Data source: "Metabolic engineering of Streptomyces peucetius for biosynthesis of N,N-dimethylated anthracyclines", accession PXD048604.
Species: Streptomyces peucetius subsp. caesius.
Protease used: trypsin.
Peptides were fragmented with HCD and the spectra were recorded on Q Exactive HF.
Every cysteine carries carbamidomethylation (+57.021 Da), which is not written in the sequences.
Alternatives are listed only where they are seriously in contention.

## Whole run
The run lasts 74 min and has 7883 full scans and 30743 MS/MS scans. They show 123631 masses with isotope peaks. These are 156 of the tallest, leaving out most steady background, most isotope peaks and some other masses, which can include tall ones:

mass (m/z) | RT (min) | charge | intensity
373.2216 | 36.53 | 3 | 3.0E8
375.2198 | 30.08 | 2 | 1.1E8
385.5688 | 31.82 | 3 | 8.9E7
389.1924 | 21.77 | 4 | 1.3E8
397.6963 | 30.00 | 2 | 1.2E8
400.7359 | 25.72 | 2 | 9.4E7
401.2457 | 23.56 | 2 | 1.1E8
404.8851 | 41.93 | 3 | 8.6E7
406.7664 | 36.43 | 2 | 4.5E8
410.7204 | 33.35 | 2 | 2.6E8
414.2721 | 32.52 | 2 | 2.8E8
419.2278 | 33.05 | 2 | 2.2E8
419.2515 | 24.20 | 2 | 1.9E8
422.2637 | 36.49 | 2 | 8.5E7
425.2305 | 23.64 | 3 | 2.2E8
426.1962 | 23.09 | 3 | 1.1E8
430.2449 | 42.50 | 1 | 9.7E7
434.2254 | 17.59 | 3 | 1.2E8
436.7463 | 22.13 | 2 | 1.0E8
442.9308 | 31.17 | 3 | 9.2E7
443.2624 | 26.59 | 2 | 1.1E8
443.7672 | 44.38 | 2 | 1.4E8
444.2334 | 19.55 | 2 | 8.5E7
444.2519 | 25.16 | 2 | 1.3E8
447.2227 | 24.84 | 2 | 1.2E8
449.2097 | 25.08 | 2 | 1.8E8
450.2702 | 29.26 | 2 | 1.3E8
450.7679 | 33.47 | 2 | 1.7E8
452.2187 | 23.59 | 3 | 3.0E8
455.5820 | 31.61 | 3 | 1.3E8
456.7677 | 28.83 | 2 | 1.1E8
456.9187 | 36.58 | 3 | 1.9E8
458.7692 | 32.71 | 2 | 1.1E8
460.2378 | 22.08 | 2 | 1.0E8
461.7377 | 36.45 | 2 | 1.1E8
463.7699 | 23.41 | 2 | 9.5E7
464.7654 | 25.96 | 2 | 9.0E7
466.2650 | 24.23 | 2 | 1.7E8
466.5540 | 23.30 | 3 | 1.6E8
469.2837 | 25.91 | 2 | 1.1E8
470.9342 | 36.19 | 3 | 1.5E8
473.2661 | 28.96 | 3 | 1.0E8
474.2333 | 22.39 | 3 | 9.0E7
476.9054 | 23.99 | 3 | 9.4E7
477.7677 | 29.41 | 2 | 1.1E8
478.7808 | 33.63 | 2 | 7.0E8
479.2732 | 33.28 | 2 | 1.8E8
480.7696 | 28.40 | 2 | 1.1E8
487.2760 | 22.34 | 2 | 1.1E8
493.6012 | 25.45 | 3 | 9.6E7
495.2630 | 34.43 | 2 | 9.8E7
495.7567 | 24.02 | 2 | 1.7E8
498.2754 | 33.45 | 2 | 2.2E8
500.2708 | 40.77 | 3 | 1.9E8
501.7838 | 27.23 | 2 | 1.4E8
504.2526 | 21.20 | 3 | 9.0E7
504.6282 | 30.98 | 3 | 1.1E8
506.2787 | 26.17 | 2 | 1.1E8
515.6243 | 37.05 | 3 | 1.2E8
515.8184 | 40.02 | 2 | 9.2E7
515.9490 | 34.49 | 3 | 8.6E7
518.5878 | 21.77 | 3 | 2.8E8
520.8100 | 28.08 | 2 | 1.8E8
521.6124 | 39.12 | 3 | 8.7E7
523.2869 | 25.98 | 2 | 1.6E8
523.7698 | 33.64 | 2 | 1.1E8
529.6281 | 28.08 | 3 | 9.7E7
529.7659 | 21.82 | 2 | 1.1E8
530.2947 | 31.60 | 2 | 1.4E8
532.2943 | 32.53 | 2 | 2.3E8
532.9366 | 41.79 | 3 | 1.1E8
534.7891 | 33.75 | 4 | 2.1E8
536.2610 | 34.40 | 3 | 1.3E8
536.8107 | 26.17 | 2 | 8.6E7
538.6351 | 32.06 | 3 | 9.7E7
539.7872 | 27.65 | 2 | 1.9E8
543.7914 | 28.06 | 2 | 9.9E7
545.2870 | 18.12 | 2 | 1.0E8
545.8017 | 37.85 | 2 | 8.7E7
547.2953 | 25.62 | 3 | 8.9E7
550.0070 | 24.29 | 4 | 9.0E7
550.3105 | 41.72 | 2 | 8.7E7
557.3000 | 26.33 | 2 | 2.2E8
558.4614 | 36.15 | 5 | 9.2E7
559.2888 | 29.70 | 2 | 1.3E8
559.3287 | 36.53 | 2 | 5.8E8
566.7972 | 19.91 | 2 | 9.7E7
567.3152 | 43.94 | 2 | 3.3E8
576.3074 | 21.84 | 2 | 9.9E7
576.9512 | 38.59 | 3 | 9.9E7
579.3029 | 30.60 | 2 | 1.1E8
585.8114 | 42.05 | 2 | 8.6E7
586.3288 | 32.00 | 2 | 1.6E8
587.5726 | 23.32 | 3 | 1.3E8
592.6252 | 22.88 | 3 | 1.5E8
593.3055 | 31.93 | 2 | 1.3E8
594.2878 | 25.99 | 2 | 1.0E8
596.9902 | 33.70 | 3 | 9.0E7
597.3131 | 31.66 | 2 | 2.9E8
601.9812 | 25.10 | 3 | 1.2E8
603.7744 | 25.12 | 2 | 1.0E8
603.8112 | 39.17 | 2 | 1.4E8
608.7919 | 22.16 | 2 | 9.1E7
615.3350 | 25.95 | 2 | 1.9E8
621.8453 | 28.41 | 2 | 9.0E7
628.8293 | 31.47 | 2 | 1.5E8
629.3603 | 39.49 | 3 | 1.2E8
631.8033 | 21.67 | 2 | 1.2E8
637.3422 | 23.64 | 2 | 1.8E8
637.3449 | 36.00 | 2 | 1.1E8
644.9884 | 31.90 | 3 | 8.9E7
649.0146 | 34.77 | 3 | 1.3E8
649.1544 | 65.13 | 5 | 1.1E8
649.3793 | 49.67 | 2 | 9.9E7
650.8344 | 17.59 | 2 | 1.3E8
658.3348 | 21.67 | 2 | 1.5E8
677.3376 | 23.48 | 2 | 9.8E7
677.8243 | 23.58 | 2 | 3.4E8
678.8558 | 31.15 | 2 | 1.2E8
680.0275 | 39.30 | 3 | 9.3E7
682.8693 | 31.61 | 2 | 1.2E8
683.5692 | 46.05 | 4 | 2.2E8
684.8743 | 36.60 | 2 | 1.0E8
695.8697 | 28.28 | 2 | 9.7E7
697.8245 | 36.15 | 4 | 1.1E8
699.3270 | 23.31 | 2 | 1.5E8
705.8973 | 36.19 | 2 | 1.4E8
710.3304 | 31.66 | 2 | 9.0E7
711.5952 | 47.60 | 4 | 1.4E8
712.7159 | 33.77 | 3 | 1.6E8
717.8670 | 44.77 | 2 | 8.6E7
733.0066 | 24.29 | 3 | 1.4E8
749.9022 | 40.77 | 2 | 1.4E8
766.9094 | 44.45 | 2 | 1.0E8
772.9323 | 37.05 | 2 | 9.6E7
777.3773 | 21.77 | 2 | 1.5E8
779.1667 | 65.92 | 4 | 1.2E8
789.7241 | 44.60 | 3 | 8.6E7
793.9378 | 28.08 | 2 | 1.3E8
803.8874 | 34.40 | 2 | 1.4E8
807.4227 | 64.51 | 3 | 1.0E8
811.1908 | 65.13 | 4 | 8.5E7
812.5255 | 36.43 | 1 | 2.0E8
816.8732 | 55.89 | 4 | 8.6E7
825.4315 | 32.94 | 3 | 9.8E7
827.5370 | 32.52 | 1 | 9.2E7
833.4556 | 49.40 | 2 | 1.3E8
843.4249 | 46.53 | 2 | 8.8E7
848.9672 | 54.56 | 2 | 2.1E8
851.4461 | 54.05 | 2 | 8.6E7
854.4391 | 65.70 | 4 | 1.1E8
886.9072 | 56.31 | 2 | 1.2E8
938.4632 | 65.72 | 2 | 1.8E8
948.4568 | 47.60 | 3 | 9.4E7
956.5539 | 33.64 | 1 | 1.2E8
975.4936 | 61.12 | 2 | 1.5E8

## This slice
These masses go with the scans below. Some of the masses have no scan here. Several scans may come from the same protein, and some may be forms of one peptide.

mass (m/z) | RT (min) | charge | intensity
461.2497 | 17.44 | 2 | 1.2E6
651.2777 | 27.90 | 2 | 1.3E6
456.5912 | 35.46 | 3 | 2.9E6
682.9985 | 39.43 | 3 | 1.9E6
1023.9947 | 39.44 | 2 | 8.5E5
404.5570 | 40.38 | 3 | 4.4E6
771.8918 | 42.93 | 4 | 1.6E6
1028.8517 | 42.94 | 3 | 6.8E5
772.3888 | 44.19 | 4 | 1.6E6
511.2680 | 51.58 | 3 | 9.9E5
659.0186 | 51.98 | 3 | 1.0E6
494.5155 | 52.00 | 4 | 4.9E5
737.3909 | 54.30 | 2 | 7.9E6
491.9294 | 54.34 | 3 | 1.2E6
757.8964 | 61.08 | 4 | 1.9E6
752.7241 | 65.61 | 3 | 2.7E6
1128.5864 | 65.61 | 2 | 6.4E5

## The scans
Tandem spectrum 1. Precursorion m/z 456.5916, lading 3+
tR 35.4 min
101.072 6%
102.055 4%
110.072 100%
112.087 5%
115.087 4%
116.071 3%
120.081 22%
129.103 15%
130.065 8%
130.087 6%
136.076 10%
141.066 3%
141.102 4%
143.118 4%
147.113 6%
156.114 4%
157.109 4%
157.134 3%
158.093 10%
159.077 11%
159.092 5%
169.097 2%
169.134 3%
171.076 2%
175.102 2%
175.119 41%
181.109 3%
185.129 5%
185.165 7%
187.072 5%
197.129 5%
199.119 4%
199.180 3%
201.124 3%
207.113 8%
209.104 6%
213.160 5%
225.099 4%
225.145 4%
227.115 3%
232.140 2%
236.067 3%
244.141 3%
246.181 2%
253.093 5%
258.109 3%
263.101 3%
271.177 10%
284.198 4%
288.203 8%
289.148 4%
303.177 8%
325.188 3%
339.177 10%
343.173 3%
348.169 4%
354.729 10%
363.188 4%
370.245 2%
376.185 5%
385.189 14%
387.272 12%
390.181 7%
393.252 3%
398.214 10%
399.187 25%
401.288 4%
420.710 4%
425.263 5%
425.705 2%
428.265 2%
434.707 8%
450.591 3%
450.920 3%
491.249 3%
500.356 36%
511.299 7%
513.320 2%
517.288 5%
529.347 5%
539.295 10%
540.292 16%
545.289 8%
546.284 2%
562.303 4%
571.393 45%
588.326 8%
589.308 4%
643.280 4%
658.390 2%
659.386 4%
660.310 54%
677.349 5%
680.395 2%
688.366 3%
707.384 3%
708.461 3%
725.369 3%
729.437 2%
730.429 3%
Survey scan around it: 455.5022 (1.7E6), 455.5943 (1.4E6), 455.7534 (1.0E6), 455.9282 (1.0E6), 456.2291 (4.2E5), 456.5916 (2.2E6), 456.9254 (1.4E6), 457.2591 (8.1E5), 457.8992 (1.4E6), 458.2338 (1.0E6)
First choice: RSPGFDHALVLR
Probability: 0.99
Runners-up: none
Peak identities:
175.119 y1
288.203 y2
387.272 y3
500.356 y4
571.393 y5
354.729 y6²⁺
244.141 b2
398.214 b4
545.289 b5
660.310 b6
399.187 b7²⁺
434.707 b8²⁺
491.249 b9²⁺
157.109 y1-H2O
158.093 y1-NH3
271.177 y2-NH3
370.245 y3-NH3
227.115 b2-NH3
643.280 b6-NH3
390.181 b7-H2O²⁺
425.705 b8-H2O²⁺
588.326 b11-H2O²⁺
517.288 a5
450.591 parent-H2O³⁺
450.920 parent-NH3³⁺
157.134 int AL-CO
181.109 int HA-CO
185.129 int AL
185.165 int LV-CO
209.104 int HA
213.160 int LV
225.099 int DH-CO
253.093 int DH
263.101 int FD
284.198 int ALV
110.072 imm. H
112.087 imm. R-NH3
120.081 imm. F

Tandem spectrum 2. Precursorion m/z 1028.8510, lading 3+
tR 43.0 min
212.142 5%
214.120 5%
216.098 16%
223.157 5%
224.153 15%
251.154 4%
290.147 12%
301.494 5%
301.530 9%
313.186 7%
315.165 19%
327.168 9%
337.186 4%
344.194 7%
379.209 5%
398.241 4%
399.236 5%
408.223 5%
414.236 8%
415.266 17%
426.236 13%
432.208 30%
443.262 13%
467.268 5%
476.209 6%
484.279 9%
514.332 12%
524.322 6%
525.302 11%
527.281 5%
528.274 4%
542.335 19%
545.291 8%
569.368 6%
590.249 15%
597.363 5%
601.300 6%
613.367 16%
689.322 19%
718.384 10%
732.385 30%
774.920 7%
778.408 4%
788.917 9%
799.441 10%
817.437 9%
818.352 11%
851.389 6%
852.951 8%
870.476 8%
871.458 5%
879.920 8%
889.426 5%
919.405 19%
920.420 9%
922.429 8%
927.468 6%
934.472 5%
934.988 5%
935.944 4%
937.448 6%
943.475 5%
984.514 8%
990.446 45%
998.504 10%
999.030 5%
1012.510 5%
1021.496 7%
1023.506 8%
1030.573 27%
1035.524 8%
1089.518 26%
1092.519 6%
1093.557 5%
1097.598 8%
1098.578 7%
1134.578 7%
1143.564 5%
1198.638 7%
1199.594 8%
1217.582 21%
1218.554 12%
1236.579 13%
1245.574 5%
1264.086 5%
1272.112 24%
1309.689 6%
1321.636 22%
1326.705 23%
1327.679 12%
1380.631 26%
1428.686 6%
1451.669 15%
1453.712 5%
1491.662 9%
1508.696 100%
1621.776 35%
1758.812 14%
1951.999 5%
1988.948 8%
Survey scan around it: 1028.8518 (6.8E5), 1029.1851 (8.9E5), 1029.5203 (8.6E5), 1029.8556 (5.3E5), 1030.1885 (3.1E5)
First choice: KTNVVAGEAGGITQHIGAYQVATEVNGEDR
Probability: 0.99
Runners-up: none
Peak identities:
290.147 y2
476.209 y4
590.249 y5
689.322 y6
818.352 y7
919.405 y8
990.446 y9
1089.518 y10
1217.582 y11
1380.631 y12
1451.669 y13
1508.696 y14
1621.776 y15
1758.812 y16
879.920 y16²⁺
1143.564 y22²⁺
1236.579 y24²⁺
1272.112 y25²⁺
1321.636 y26²⁺
344.194 b3
443.262 b4
542.335 b5
613.367 b6
799.441 b8
870.476 b9
984.514 b11
1097.598 b12
1198.638 b13
1326.705 b14
732.385 b15²⁺
788.917 b16²⁺
817.437 b17²⁺
852.951 b18²⁺
934.472 b19²⁺
998.504 b20²⁺
1491.662 y14-NH3
212.142 b2-H2O
327.168 b3-NH3
426.236 b4-NH3
524.322 b5-H2O
525.302 b5-NH3
1309.689 b14-NH3
415.266 a4
514.332 a5
214.120 int NV
216.098 int TN
313.186 int NVV
315.165 int TNV
379.209 int QHI
414.236 int TNVV

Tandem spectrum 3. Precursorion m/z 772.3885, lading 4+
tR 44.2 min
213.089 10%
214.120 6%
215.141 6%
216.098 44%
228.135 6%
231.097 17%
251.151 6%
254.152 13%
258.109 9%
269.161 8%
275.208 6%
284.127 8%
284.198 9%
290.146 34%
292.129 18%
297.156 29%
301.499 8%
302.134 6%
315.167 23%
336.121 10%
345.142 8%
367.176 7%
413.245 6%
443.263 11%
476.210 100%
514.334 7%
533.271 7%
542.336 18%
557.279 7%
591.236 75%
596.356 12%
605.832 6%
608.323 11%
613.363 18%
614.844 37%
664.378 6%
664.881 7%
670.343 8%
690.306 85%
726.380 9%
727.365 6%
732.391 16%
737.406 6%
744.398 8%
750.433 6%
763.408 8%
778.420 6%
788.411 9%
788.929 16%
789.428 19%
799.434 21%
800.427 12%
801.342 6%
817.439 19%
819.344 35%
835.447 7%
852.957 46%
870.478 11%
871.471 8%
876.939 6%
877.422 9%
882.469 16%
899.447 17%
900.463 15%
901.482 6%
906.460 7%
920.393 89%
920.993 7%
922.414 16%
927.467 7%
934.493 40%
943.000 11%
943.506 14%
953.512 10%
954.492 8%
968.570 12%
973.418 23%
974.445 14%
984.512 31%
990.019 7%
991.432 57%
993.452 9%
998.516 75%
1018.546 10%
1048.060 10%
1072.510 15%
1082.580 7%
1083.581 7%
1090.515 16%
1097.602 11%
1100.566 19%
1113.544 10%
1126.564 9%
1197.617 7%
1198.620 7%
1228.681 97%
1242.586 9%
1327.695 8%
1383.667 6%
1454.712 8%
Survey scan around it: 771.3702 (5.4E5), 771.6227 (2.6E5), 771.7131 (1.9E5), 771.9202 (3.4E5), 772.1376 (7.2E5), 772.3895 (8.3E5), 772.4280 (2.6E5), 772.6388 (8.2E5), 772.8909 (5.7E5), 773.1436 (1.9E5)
First choice: KTNVVAGEAGGITQHIGAYQVATEVN[+0.9840]GEDR selected as M+1
Probability: 0.90
Runners-up: none
Peak identities:
290.146 y2
476.210 y4
591.236 y5
690.306 y6
819.344 y7
920.393 y8
991.432 y9
1090.515 y10
443.263 b4
542.336 b5
613.363 b6
799.434 b8
870.478 b9
984.512 b11
1097.602 b12
1198.620 b13
732.391 b15²⁺
788.929 b16²⁺
817.439 b17²⁺
852.957 b18²⁺
934.493 b19²⁺
998.516 b20²⁺
1048.060 b21²⁺
1083.581 b22²⁺
801.342 y7-H2O
973.418 y9-H2O
1072.510 y10-H2O
990.019 b20-NH3²⁺
514.334 a5
213.089 int TE-H2O
214.120 int NV
215.141 int IT
216.098 int TN
228.135 int QV
231.097 int TE
251.151 int HI
258.109 int AGE
284.127 int ATE-H2O
292.129 int YQ
297.156 int TNV-H2O
302.134 int ATE
315.167 int TNV
367.176 int TQH
789.428 b16²⁺ M+1

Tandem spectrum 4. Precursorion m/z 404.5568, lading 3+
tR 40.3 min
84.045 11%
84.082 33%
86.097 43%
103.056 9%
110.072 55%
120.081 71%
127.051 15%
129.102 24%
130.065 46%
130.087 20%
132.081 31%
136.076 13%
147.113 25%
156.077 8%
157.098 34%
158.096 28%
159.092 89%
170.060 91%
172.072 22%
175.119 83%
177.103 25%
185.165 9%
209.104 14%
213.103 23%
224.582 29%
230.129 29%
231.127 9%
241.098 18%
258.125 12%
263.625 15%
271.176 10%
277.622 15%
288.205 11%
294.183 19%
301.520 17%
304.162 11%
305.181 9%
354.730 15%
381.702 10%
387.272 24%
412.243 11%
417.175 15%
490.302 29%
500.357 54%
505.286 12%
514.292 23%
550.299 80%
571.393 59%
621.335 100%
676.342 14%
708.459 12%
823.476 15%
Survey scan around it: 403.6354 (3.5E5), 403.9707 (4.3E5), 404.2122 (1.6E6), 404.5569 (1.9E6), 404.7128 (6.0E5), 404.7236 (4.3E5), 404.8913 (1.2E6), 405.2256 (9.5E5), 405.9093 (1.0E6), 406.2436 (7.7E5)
Relative to scan 1, this peptide measures about 156.10 Da lighter. The peaks in common include that scan's y1, y2, y3, y4, y5 and y6²⁺.
First choice: SPGFDHALVLR
Probability: 0.99
Runners-up: none
Peak identities:
175.119 y1
288.205 y2
387.272 y3
500.357 y4
571.393 y5
708.459 y6
354.730 y6²⁺
823.476 y7
412.243 y7²⁺
514.292 y9²⁺
271.176 y2-NH3
505.286 y9-H2O²⁺
157.098 a2
417.175 int PGFD
86.097 imm. L/I
110.072 imm. H
120.081 imm. F

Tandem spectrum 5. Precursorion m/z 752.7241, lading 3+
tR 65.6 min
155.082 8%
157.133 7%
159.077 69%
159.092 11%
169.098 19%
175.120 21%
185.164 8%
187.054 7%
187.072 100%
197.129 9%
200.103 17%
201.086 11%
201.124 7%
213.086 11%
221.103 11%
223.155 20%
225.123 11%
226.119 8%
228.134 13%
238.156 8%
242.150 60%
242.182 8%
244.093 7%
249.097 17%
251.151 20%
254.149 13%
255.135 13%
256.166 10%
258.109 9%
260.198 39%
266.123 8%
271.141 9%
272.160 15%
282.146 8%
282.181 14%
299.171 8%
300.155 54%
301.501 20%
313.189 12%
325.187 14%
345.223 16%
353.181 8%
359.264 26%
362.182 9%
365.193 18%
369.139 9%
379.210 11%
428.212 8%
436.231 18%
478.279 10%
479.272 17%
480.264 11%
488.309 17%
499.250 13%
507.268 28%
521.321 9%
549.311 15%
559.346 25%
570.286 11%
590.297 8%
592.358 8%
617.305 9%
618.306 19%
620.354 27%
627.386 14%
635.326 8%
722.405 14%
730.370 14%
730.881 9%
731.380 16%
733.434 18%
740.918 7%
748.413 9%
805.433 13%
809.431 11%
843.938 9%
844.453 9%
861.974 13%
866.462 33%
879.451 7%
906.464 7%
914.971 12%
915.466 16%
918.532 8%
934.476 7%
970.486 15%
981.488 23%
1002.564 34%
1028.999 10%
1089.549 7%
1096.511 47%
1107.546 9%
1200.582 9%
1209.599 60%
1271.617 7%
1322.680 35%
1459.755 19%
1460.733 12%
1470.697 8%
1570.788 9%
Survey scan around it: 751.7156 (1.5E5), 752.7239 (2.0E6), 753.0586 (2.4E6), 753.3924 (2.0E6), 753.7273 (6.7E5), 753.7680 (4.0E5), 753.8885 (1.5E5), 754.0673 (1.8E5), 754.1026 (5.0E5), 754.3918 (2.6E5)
First choice: DALQAAVQHIIDDGSYAEVLK
Probability: 0.99
Runners-up: none
Peak identities:
260.198 y2
359.264 y3
488.309 y4
559.346 y5
722.405 y6
809.431 y7
866.462 y8
981.488 y9
1096.511 y10
1209.599 y11
1322.680 y12
1459.755 y13
730.370 y13²⁺
843.938 y15²⁺
879.451 y16²⁺
914.971 y17²⁺
187.072 b2
300.155 b3
428.212 b4
499.250 b5
570.286 b6
934.476 b9
1570.788 y14-NH3
906.464 y17-NH3²⁺
970.486 y18-NH3²⁺
282.146 b3-H2O
159.077 a2
272.160 a3
200.103 int QA
201.086 int AE
223.155 int HI-CO
228.134 int VQ
242.150 int LQ
251.151 int HI
266.123 int QH
271.141 int QAA
299.171 int AVQ
313.189 int ALQ
365.193 int VQH
379.210 int QHI
436.231 int AVQH
478.279 int VQHI
915.466 y17²⁺ M+1

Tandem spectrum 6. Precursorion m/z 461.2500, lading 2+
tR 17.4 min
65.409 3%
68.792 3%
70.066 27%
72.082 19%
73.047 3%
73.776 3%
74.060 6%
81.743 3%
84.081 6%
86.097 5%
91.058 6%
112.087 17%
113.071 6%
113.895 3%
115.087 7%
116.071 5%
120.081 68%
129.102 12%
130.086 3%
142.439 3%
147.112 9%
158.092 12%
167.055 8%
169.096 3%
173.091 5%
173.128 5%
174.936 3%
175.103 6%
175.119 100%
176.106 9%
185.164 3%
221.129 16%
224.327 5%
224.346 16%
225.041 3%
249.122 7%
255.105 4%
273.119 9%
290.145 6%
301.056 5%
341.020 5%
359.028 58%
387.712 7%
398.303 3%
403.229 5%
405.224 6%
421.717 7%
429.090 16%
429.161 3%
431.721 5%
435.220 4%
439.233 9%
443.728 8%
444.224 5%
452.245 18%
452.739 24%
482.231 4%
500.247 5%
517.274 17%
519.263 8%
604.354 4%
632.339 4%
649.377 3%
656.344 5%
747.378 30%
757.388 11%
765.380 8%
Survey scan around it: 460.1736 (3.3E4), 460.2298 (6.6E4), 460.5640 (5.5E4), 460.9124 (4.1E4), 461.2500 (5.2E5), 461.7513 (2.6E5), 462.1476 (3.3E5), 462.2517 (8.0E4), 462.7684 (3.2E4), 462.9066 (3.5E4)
First choice: FTRNIDR
Probability: 0.99
Runners-up: none
Peak identities:
175.119 y1
290.145 y2
403.229 y3
517.274 y4
387.712 y6²⁺
249.122 b2
405.224 b3
519.263 b4
747.378 b6
158.092 y1-NH3
273.119 y2-NH3
500.247 y4-NH3
656.344 y5-NH3
757.388 y6-NH3
221.129 a2
452.245 parent-H2O²⁺
452.739 parent-NH3²⁺
74.060 imm. T
86.097 imm. L/I
112.087 imm. R-NH3
120.081 imm. F

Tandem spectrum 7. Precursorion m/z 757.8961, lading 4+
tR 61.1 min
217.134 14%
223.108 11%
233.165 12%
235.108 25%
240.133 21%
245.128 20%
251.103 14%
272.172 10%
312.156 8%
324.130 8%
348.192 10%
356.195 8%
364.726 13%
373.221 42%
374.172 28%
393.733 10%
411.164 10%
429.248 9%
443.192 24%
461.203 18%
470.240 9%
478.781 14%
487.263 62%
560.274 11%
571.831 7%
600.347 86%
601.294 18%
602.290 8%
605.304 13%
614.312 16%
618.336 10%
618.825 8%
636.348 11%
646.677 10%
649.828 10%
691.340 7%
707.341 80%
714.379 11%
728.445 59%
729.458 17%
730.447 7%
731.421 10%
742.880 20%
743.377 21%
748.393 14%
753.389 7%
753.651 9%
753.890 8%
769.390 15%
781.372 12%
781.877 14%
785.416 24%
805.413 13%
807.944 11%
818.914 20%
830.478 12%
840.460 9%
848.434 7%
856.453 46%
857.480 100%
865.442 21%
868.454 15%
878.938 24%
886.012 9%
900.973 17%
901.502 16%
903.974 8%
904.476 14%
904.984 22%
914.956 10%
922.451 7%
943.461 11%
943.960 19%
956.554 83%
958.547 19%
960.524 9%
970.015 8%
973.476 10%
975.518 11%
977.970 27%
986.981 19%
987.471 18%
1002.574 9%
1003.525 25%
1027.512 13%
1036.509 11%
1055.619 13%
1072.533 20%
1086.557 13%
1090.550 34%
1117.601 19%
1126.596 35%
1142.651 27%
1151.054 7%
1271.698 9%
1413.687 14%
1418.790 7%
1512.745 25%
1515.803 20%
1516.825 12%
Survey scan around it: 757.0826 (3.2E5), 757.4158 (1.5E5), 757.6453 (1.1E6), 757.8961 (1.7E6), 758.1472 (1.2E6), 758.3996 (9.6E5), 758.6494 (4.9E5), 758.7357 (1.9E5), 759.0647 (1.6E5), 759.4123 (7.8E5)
First choice: VRETDLAAFSHADVPFESVVEKLNPTR selected as M+1
Probability: 0.99
Runners-up: none
Peak identities:
373.221 y3
487.263 y4
600.347 y5
728.445 y6
364.726 y6²⁺
857.480 y7
429.248 y7²⁺
956.554 y8
478.781 y8²⁺
1055.619 y9
1142.651 y10
571.831 y10²⁺
1271.698 y11
636.348 y11²⁺
1515.803 y13
807.944 y14²⁺
900.973 y16²⁺
646.677 y17³⁺
1086.557 y19²⁺
748.393 y20³⁺
601.294 b5
714.379 b6
785.416 b7
856.453 b8
1003.525 b9
1090.550 b10
614.312 b11²⁺
649.828 b12²⁺
1413.687 b13
707.341 b13²⁺
1512.745 b14
805.413 b15²⁺
878.938 b16²⁺
943.461 b17²⁺
986.981 b18²⁺
1036.509 b19²⁺
691.340 b19³⁺
356.195 y3-NH3
470.240 y4-NH3
840.460 y7-NH3
1072.533 b10-H2O
605.304 b11-H2O²⁺
977.970 b18-H2O²⁺
1027.512 b19-H2O²⁺
753.389 parent-NH3⁴⁺
217.134 int PF-CO
235.108 int FS
245.128 int PF
312.156 int DVP
324.130 int HAD
374.172 int PFE
411.164 int SHAD
461.203 int PFES
560.274 int PFESV
943.960 b17²⁺ M+1

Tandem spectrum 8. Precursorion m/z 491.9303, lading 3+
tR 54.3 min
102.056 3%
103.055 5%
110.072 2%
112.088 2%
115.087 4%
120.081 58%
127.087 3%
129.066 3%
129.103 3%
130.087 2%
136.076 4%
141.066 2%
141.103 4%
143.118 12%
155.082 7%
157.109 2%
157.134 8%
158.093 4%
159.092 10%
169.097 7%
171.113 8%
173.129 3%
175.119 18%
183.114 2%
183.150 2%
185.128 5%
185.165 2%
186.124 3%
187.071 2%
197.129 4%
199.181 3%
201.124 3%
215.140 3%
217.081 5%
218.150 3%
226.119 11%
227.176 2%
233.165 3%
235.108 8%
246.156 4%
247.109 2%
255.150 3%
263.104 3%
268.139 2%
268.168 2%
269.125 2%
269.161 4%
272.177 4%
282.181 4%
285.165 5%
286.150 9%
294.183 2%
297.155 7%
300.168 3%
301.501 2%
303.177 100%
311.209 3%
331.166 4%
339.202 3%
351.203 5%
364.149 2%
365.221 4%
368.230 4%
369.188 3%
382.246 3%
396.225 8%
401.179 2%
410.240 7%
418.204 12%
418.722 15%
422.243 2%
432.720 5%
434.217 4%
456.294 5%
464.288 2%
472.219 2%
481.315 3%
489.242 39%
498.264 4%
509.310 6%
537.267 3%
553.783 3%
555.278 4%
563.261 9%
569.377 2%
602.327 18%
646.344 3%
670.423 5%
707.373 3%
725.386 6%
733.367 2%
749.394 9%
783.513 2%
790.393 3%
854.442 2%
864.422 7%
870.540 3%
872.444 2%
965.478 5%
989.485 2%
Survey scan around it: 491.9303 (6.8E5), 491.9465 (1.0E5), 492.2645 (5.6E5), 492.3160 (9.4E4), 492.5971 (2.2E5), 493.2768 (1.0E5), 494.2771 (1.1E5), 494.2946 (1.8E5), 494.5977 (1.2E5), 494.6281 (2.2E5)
First choice: VAGPALTDFLADQR
Probability: 0.99
Runners-up: none
Peak identities:
175.119 y1
303.177 y2
418.204 y3
489.242 y4
602.327 y5
749.394 y6
864.422 y7
432.720 y7²⁺
965.478 y8
171.113 b2
396.225 b5
509.310 b6
725.386 b8
872.444 b9
157.109 y1-H2O
158.093 y1-NH3
285.165 y2-H2O
286.150 y2-NH3
401.179 y3-NH3
472.219 y4-NH3
707.373 b8-H2O
854.442 b9-H2O
143.118 a2
368.230 a5
481.315 a6
127.087 int GP-CO
129.066 int AG
141.103 int PA-CO
155.082 int GP
157.134 int AL-CO
169.097 int PA
185.128 int AL
187.071 int AD
197.129 int LT-H2O
215.140 int LT
217.081 int TD
226.119 int AGP
235.108 int DF-CO
263.104 int DF
282.181 int PAL
297.155 int AGPA
339.202 int GPAL
364.149 int TDF
112.088 imm. R-NH3
120.081 imm. F
Likely also present: ISLTLPAIR/2 at m/z 492.32, with b2 201.124, y4 456.294, y5 569.377, y6 670.423, y7 783.513, y8 870.540

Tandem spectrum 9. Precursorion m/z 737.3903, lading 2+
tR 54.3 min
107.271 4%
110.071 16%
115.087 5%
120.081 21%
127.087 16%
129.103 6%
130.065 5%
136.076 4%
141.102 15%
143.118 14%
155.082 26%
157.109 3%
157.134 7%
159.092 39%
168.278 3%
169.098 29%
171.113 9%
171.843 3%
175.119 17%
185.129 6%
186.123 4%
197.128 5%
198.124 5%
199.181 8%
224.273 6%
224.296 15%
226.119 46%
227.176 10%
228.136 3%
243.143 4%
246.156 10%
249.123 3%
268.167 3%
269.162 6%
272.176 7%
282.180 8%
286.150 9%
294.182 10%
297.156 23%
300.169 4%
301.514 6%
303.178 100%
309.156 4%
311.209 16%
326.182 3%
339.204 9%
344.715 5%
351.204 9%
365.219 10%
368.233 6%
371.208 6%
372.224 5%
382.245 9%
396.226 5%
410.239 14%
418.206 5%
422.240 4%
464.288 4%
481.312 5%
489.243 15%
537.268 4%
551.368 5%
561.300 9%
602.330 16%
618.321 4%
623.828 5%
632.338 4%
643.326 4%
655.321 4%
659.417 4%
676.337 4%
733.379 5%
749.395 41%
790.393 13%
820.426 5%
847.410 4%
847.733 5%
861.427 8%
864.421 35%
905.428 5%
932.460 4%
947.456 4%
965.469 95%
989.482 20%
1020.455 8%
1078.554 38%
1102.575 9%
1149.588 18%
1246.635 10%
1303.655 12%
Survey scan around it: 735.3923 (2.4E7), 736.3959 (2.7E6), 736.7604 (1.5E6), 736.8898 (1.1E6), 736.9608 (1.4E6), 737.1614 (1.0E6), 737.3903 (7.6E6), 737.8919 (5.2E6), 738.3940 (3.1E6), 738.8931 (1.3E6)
Same neutral mass as scan 8, in a different charge state and at about the same time. Shared peaks include scan 8's y1, y2, y3, y4, y5, y6, y7 and y8.
First choice: VAGPALTDFLADQR
Probability: 0.99
Runners-up: none
Peak identities:
175.119 y1
303.178 y2
418.206 y3
489.243 y4
602.330 y5
749.395 y6
864.421 y7
965.469 y8
1078.554 y9
1149.588 y10
1246.635 y11
623.828 y11²⁺
1303.655 y12
171.113 b2
228.136 b3
396.226 b5
157.109 y1-H2O
286.150 y2-NH3
847.410 y7-NH3
947.456 y8-H2O
643.326 y12-H2O²⁺
143.118 a2
127.087 int GP-CO
141.102 int PA-CO
155.082 int GP
157.134 int AL-CO
169.098 int PA
185.129 int AL
226.119 int AGP
282.180 int PAL
297.156 int AGPA
339.204 int GPAL
120.081 imm. F

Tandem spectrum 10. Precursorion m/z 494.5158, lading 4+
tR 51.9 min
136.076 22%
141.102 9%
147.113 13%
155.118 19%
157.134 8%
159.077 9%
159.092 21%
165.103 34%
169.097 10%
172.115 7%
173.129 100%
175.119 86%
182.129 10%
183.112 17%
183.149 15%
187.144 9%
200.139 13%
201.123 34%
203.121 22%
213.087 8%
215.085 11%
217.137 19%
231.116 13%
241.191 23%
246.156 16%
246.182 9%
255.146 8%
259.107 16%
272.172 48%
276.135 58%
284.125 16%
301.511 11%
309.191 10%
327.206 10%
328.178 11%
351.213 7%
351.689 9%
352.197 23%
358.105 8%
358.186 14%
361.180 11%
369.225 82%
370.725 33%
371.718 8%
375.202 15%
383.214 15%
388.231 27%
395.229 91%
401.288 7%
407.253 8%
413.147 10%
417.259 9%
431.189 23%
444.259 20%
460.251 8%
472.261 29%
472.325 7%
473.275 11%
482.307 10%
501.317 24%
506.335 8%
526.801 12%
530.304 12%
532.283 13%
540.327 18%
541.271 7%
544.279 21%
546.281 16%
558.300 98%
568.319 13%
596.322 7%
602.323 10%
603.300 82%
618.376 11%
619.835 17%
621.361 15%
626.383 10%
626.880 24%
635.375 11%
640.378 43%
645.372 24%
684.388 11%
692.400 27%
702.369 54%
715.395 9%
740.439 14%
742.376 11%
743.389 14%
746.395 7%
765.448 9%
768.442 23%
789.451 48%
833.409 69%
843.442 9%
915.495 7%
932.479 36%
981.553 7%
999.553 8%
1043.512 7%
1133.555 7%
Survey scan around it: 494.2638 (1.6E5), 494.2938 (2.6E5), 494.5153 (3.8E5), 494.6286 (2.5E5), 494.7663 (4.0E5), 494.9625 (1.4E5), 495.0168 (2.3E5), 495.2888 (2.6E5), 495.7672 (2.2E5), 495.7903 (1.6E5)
First choice: SLSRNPLFQVMVGYHAR
Probability: 0.99
Runners-up: none
Peak identities:
175.119 y1
246.156 y2
383.214 y3
546.281 y4
603.300 y5
702.369 y6
351.689 y6²⁺
833.409 y7
932.479 y8
201.123 b2
444.259 b4
558.300 b5
328.178 b6²⁺
768.442 b7
915.495 b8
1043.512 y9-NH3
183.112 b2-H2O
541.271 b5-NH3
173.129 a2
530.304 a5
740.439 a7
358.186 int SRN
375.202 int FQV
136.076 imm. Y

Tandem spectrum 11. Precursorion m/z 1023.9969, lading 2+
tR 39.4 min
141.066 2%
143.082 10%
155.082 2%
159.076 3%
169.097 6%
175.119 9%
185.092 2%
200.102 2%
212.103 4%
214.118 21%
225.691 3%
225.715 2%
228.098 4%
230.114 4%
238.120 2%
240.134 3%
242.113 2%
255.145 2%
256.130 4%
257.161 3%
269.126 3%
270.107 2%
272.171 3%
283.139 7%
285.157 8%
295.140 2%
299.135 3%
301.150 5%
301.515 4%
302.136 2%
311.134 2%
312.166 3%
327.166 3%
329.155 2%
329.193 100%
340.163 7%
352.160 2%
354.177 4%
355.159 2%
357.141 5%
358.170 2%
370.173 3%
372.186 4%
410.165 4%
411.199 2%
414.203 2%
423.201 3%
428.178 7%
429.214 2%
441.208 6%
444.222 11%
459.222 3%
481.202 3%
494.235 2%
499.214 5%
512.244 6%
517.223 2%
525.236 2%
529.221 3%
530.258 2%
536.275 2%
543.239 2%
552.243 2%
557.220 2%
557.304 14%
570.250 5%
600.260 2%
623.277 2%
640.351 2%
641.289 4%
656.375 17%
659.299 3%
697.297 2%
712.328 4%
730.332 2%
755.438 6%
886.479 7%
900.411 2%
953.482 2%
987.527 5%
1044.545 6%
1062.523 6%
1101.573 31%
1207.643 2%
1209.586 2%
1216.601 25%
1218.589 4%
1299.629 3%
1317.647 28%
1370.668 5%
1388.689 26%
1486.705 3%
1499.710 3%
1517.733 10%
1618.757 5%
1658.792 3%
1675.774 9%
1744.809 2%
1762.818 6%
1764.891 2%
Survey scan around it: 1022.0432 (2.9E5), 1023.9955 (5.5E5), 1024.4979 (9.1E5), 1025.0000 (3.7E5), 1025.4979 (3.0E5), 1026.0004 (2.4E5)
First choice: AAAASGTEATDGGTMVVIDGPR
Probability: 0.99
Runners-up: none
Peak identities:
175.119 y1
272.171 y2
329.193 y3
444.222 y4
557.304 y5
656.375 y6
755.438 y7
886.479 y8
987.527 y9
1044.545 y10
1101.573 y11
1216.601 y12
1317.647 y13
1388.689 y14
1517.733 y15
1618.757 y16
1675.774 y17
1762.818 y18
143.082 b2
214.118 b3
285.157 b4
372.186 b5
429.214 b6
530.258 b7
659.299 b8
730.332 b9
255.145 y2-NH3
312.166 y3-NH3
1299.629 y13-H2O
1370.668 y14-H2O
1499.710 y15-H2O
1658.792 y17-NH3
1744.809 y18-H2O
354.177 b5-H2O
411.199 b6-H2O
512.244 b7-H2O
641.289 b8-H2O
712.328 b9-H2O
257.161 a4
141.066 int AS-H2O
155.082 int GP
159.076 int AS
212.103 int AAS-H2O
230.114 int AAS
270.107 int DGP
301.150 int AAAS
302.136 int TEA

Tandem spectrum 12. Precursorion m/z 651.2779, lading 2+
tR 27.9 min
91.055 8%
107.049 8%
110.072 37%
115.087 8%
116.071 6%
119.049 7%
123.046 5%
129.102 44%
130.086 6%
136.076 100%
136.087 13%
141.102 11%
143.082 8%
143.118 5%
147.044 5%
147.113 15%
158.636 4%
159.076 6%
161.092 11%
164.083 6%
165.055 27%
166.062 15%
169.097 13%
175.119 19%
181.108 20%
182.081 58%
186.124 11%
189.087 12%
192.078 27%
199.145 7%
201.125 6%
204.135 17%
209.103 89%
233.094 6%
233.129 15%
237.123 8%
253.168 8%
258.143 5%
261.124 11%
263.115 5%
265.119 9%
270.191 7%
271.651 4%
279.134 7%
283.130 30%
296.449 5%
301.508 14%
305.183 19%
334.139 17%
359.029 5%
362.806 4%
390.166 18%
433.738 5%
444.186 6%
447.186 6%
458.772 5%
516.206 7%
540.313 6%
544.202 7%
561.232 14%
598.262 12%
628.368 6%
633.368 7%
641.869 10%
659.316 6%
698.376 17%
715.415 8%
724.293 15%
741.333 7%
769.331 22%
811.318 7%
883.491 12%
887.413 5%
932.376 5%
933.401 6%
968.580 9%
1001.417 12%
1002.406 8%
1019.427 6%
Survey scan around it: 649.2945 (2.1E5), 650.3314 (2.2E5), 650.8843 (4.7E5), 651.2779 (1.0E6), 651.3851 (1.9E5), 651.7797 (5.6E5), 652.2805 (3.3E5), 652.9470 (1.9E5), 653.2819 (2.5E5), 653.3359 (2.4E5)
First choice: AHPYEGNYSTY
Probability: 0.99
Runners-up: none
Peak identities:
182.081 y1
283.130 y2
209.103 b2
598.262 b5
769.331 b7
1019.427 b9
265.119 y2-H2O
1001.417 b9-H2O
1002.406 b9-NH3
181.108 a2
741.333 a7
390.166 int PYE
447.186 int PYEG
561.232 int PYEGN
724.293 int PYEGNY
110.072 imm. H
136.076 imm. Y

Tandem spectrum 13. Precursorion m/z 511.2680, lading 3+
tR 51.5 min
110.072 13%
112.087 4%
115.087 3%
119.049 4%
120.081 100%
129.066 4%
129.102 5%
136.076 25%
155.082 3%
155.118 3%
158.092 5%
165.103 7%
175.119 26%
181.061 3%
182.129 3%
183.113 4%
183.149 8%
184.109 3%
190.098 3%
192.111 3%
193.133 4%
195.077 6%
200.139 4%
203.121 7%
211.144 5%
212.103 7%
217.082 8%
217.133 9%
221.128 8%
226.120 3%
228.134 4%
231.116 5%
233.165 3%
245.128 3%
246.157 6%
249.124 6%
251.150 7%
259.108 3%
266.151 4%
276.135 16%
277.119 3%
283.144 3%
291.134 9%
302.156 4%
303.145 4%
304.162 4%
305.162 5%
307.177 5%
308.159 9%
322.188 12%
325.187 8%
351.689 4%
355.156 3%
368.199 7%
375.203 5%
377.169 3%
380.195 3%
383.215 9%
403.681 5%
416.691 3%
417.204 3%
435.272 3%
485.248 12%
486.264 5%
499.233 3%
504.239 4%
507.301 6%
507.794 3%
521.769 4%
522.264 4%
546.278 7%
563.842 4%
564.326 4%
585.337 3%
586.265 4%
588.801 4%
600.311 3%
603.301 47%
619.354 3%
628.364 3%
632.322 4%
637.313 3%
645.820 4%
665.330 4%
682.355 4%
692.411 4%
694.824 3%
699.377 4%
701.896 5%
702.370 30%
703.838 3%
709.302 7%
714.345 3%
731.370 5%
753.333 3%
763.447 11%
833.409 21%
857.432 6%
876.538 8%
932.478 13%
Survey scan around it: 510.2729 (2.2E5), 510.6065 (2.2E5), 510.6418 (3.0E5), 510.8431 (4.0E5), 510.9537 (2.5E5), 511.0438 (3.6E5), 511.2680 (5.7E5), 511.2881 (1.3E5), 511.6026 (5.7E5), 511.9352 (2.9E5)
Relative to scan 10, this peptide measures about 443.25 Da lighter. Recurring here: scan 10's y2, y3, y4, y5, y6, y6²⁺, y7 and y8. Moved by the same mass: that scan's b7 to 325.187 (b3 here).
First choice: NPLFQVMVGYHAR
Probability: 0.99
Runners-up: none
Peak identities:
175.119 y1
246.157 y2
383.215 y3
192.111 y3²⁺
546.278 y4
603.301 y5
302.156 y5²⁺
702.370 y6
351.689 y6²⁺
833.409 y7
417.204 y7²⁺
932.478 y8
212.103 b2
325.187 b3
600.311 b5
699.377 b6
158.092 y1-NH3
522.264 y9-NH3²⁺
195.077 b2-NH3
307.177 b3-H2O
308.159 b3-NH3
682.355 b6-NH3
184.109 a2
183.149 int PL-CO
200.139 int QV-CO
203.121 int VM-CO
211.144 int PL
228.134 int QV
231.116 int VM
276.135 int FQ
375.203 int FQV
585.337 int PLFQV
110.072 imm. H
112.087 imm. R-NH3
120.081 imm. F
136.076 imm. Y

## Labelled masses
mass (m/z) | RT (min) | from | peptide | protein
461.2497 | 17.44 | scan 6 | FTRNIDR | -
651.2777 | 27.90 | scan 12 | AHPYEGNYSTY | -
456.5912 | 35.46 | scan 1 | RSPGFDHALVLR | Amino acid adenylation domain-containing protein (A0ABY6IFC3)
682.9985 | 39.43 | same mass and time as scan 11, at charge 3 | AAAASGTEATDGGTMVVIDGPR | -
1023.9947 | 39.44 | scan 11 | AAAASGTEATDGGTMVVIDGPR | -
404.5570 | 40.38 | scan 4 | SPGFDHALVLR | Amino acid adenylation domain-containing protein (A0ABY6IFC3)
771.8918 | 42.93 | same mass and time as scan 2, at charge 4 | KTNVVAGEAGGITQHIGAYQVATEVNGEDR | -
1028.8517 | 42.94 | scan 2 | KTNVVAGEAGGITQHIGAYQVATEVNGEDR | -
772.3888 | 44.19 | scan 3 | KTNVVAGEAGGITQHIGAYQVATEVN[+0.9840]GEDR selected as M+1 | -
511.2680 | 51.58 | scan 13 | NPLFQVMVGYHAR | Amino acid adenylation domain-containing protein (A0ABY6IFC3)
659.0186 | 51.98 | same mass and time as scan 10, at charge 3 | SLSRNPLFQVMVGYHAR | Amino acid adenylation domain-containing protein (A0ABY6IFC3)
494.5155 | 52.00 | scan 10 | SLSRNPLFQVMVGYHAR | Amino acid adenylation domain-containing protein (A0ABY6IFC3)
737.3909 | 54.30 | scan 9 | VAGPALTDFLADQR | Amino acid adenylation domain-containing protein (A0ABY6IFC3)
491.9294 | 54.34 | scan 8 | VAGPALTDFLADQR | Amino acid adenylation domain-containing protein (A0ABY6IFC3)
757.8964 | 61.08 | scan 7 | VRETDLAAFSHADVPFESVVEKLNPTR selected as M+1 | Amino acid adenylation domain-containing protein (A0ABY6IFC3)
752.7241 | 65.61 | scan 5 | DALQAAVQHIIDDGSYAEVLK | -
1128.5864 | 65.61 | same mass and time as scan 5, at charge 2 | DALQAAVQHIIDDGSYAEVLK | -

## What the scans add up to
- Scans 1, 4, 7, 8, 9, 10 and 13: 6 peptides of Amino acid adenylation domain-containing protein (OGH68_30815, A0ABY6IFC3). These scans cover residues 3565-3608, 3942-3955 and 4329-4340 of its 4747 residues.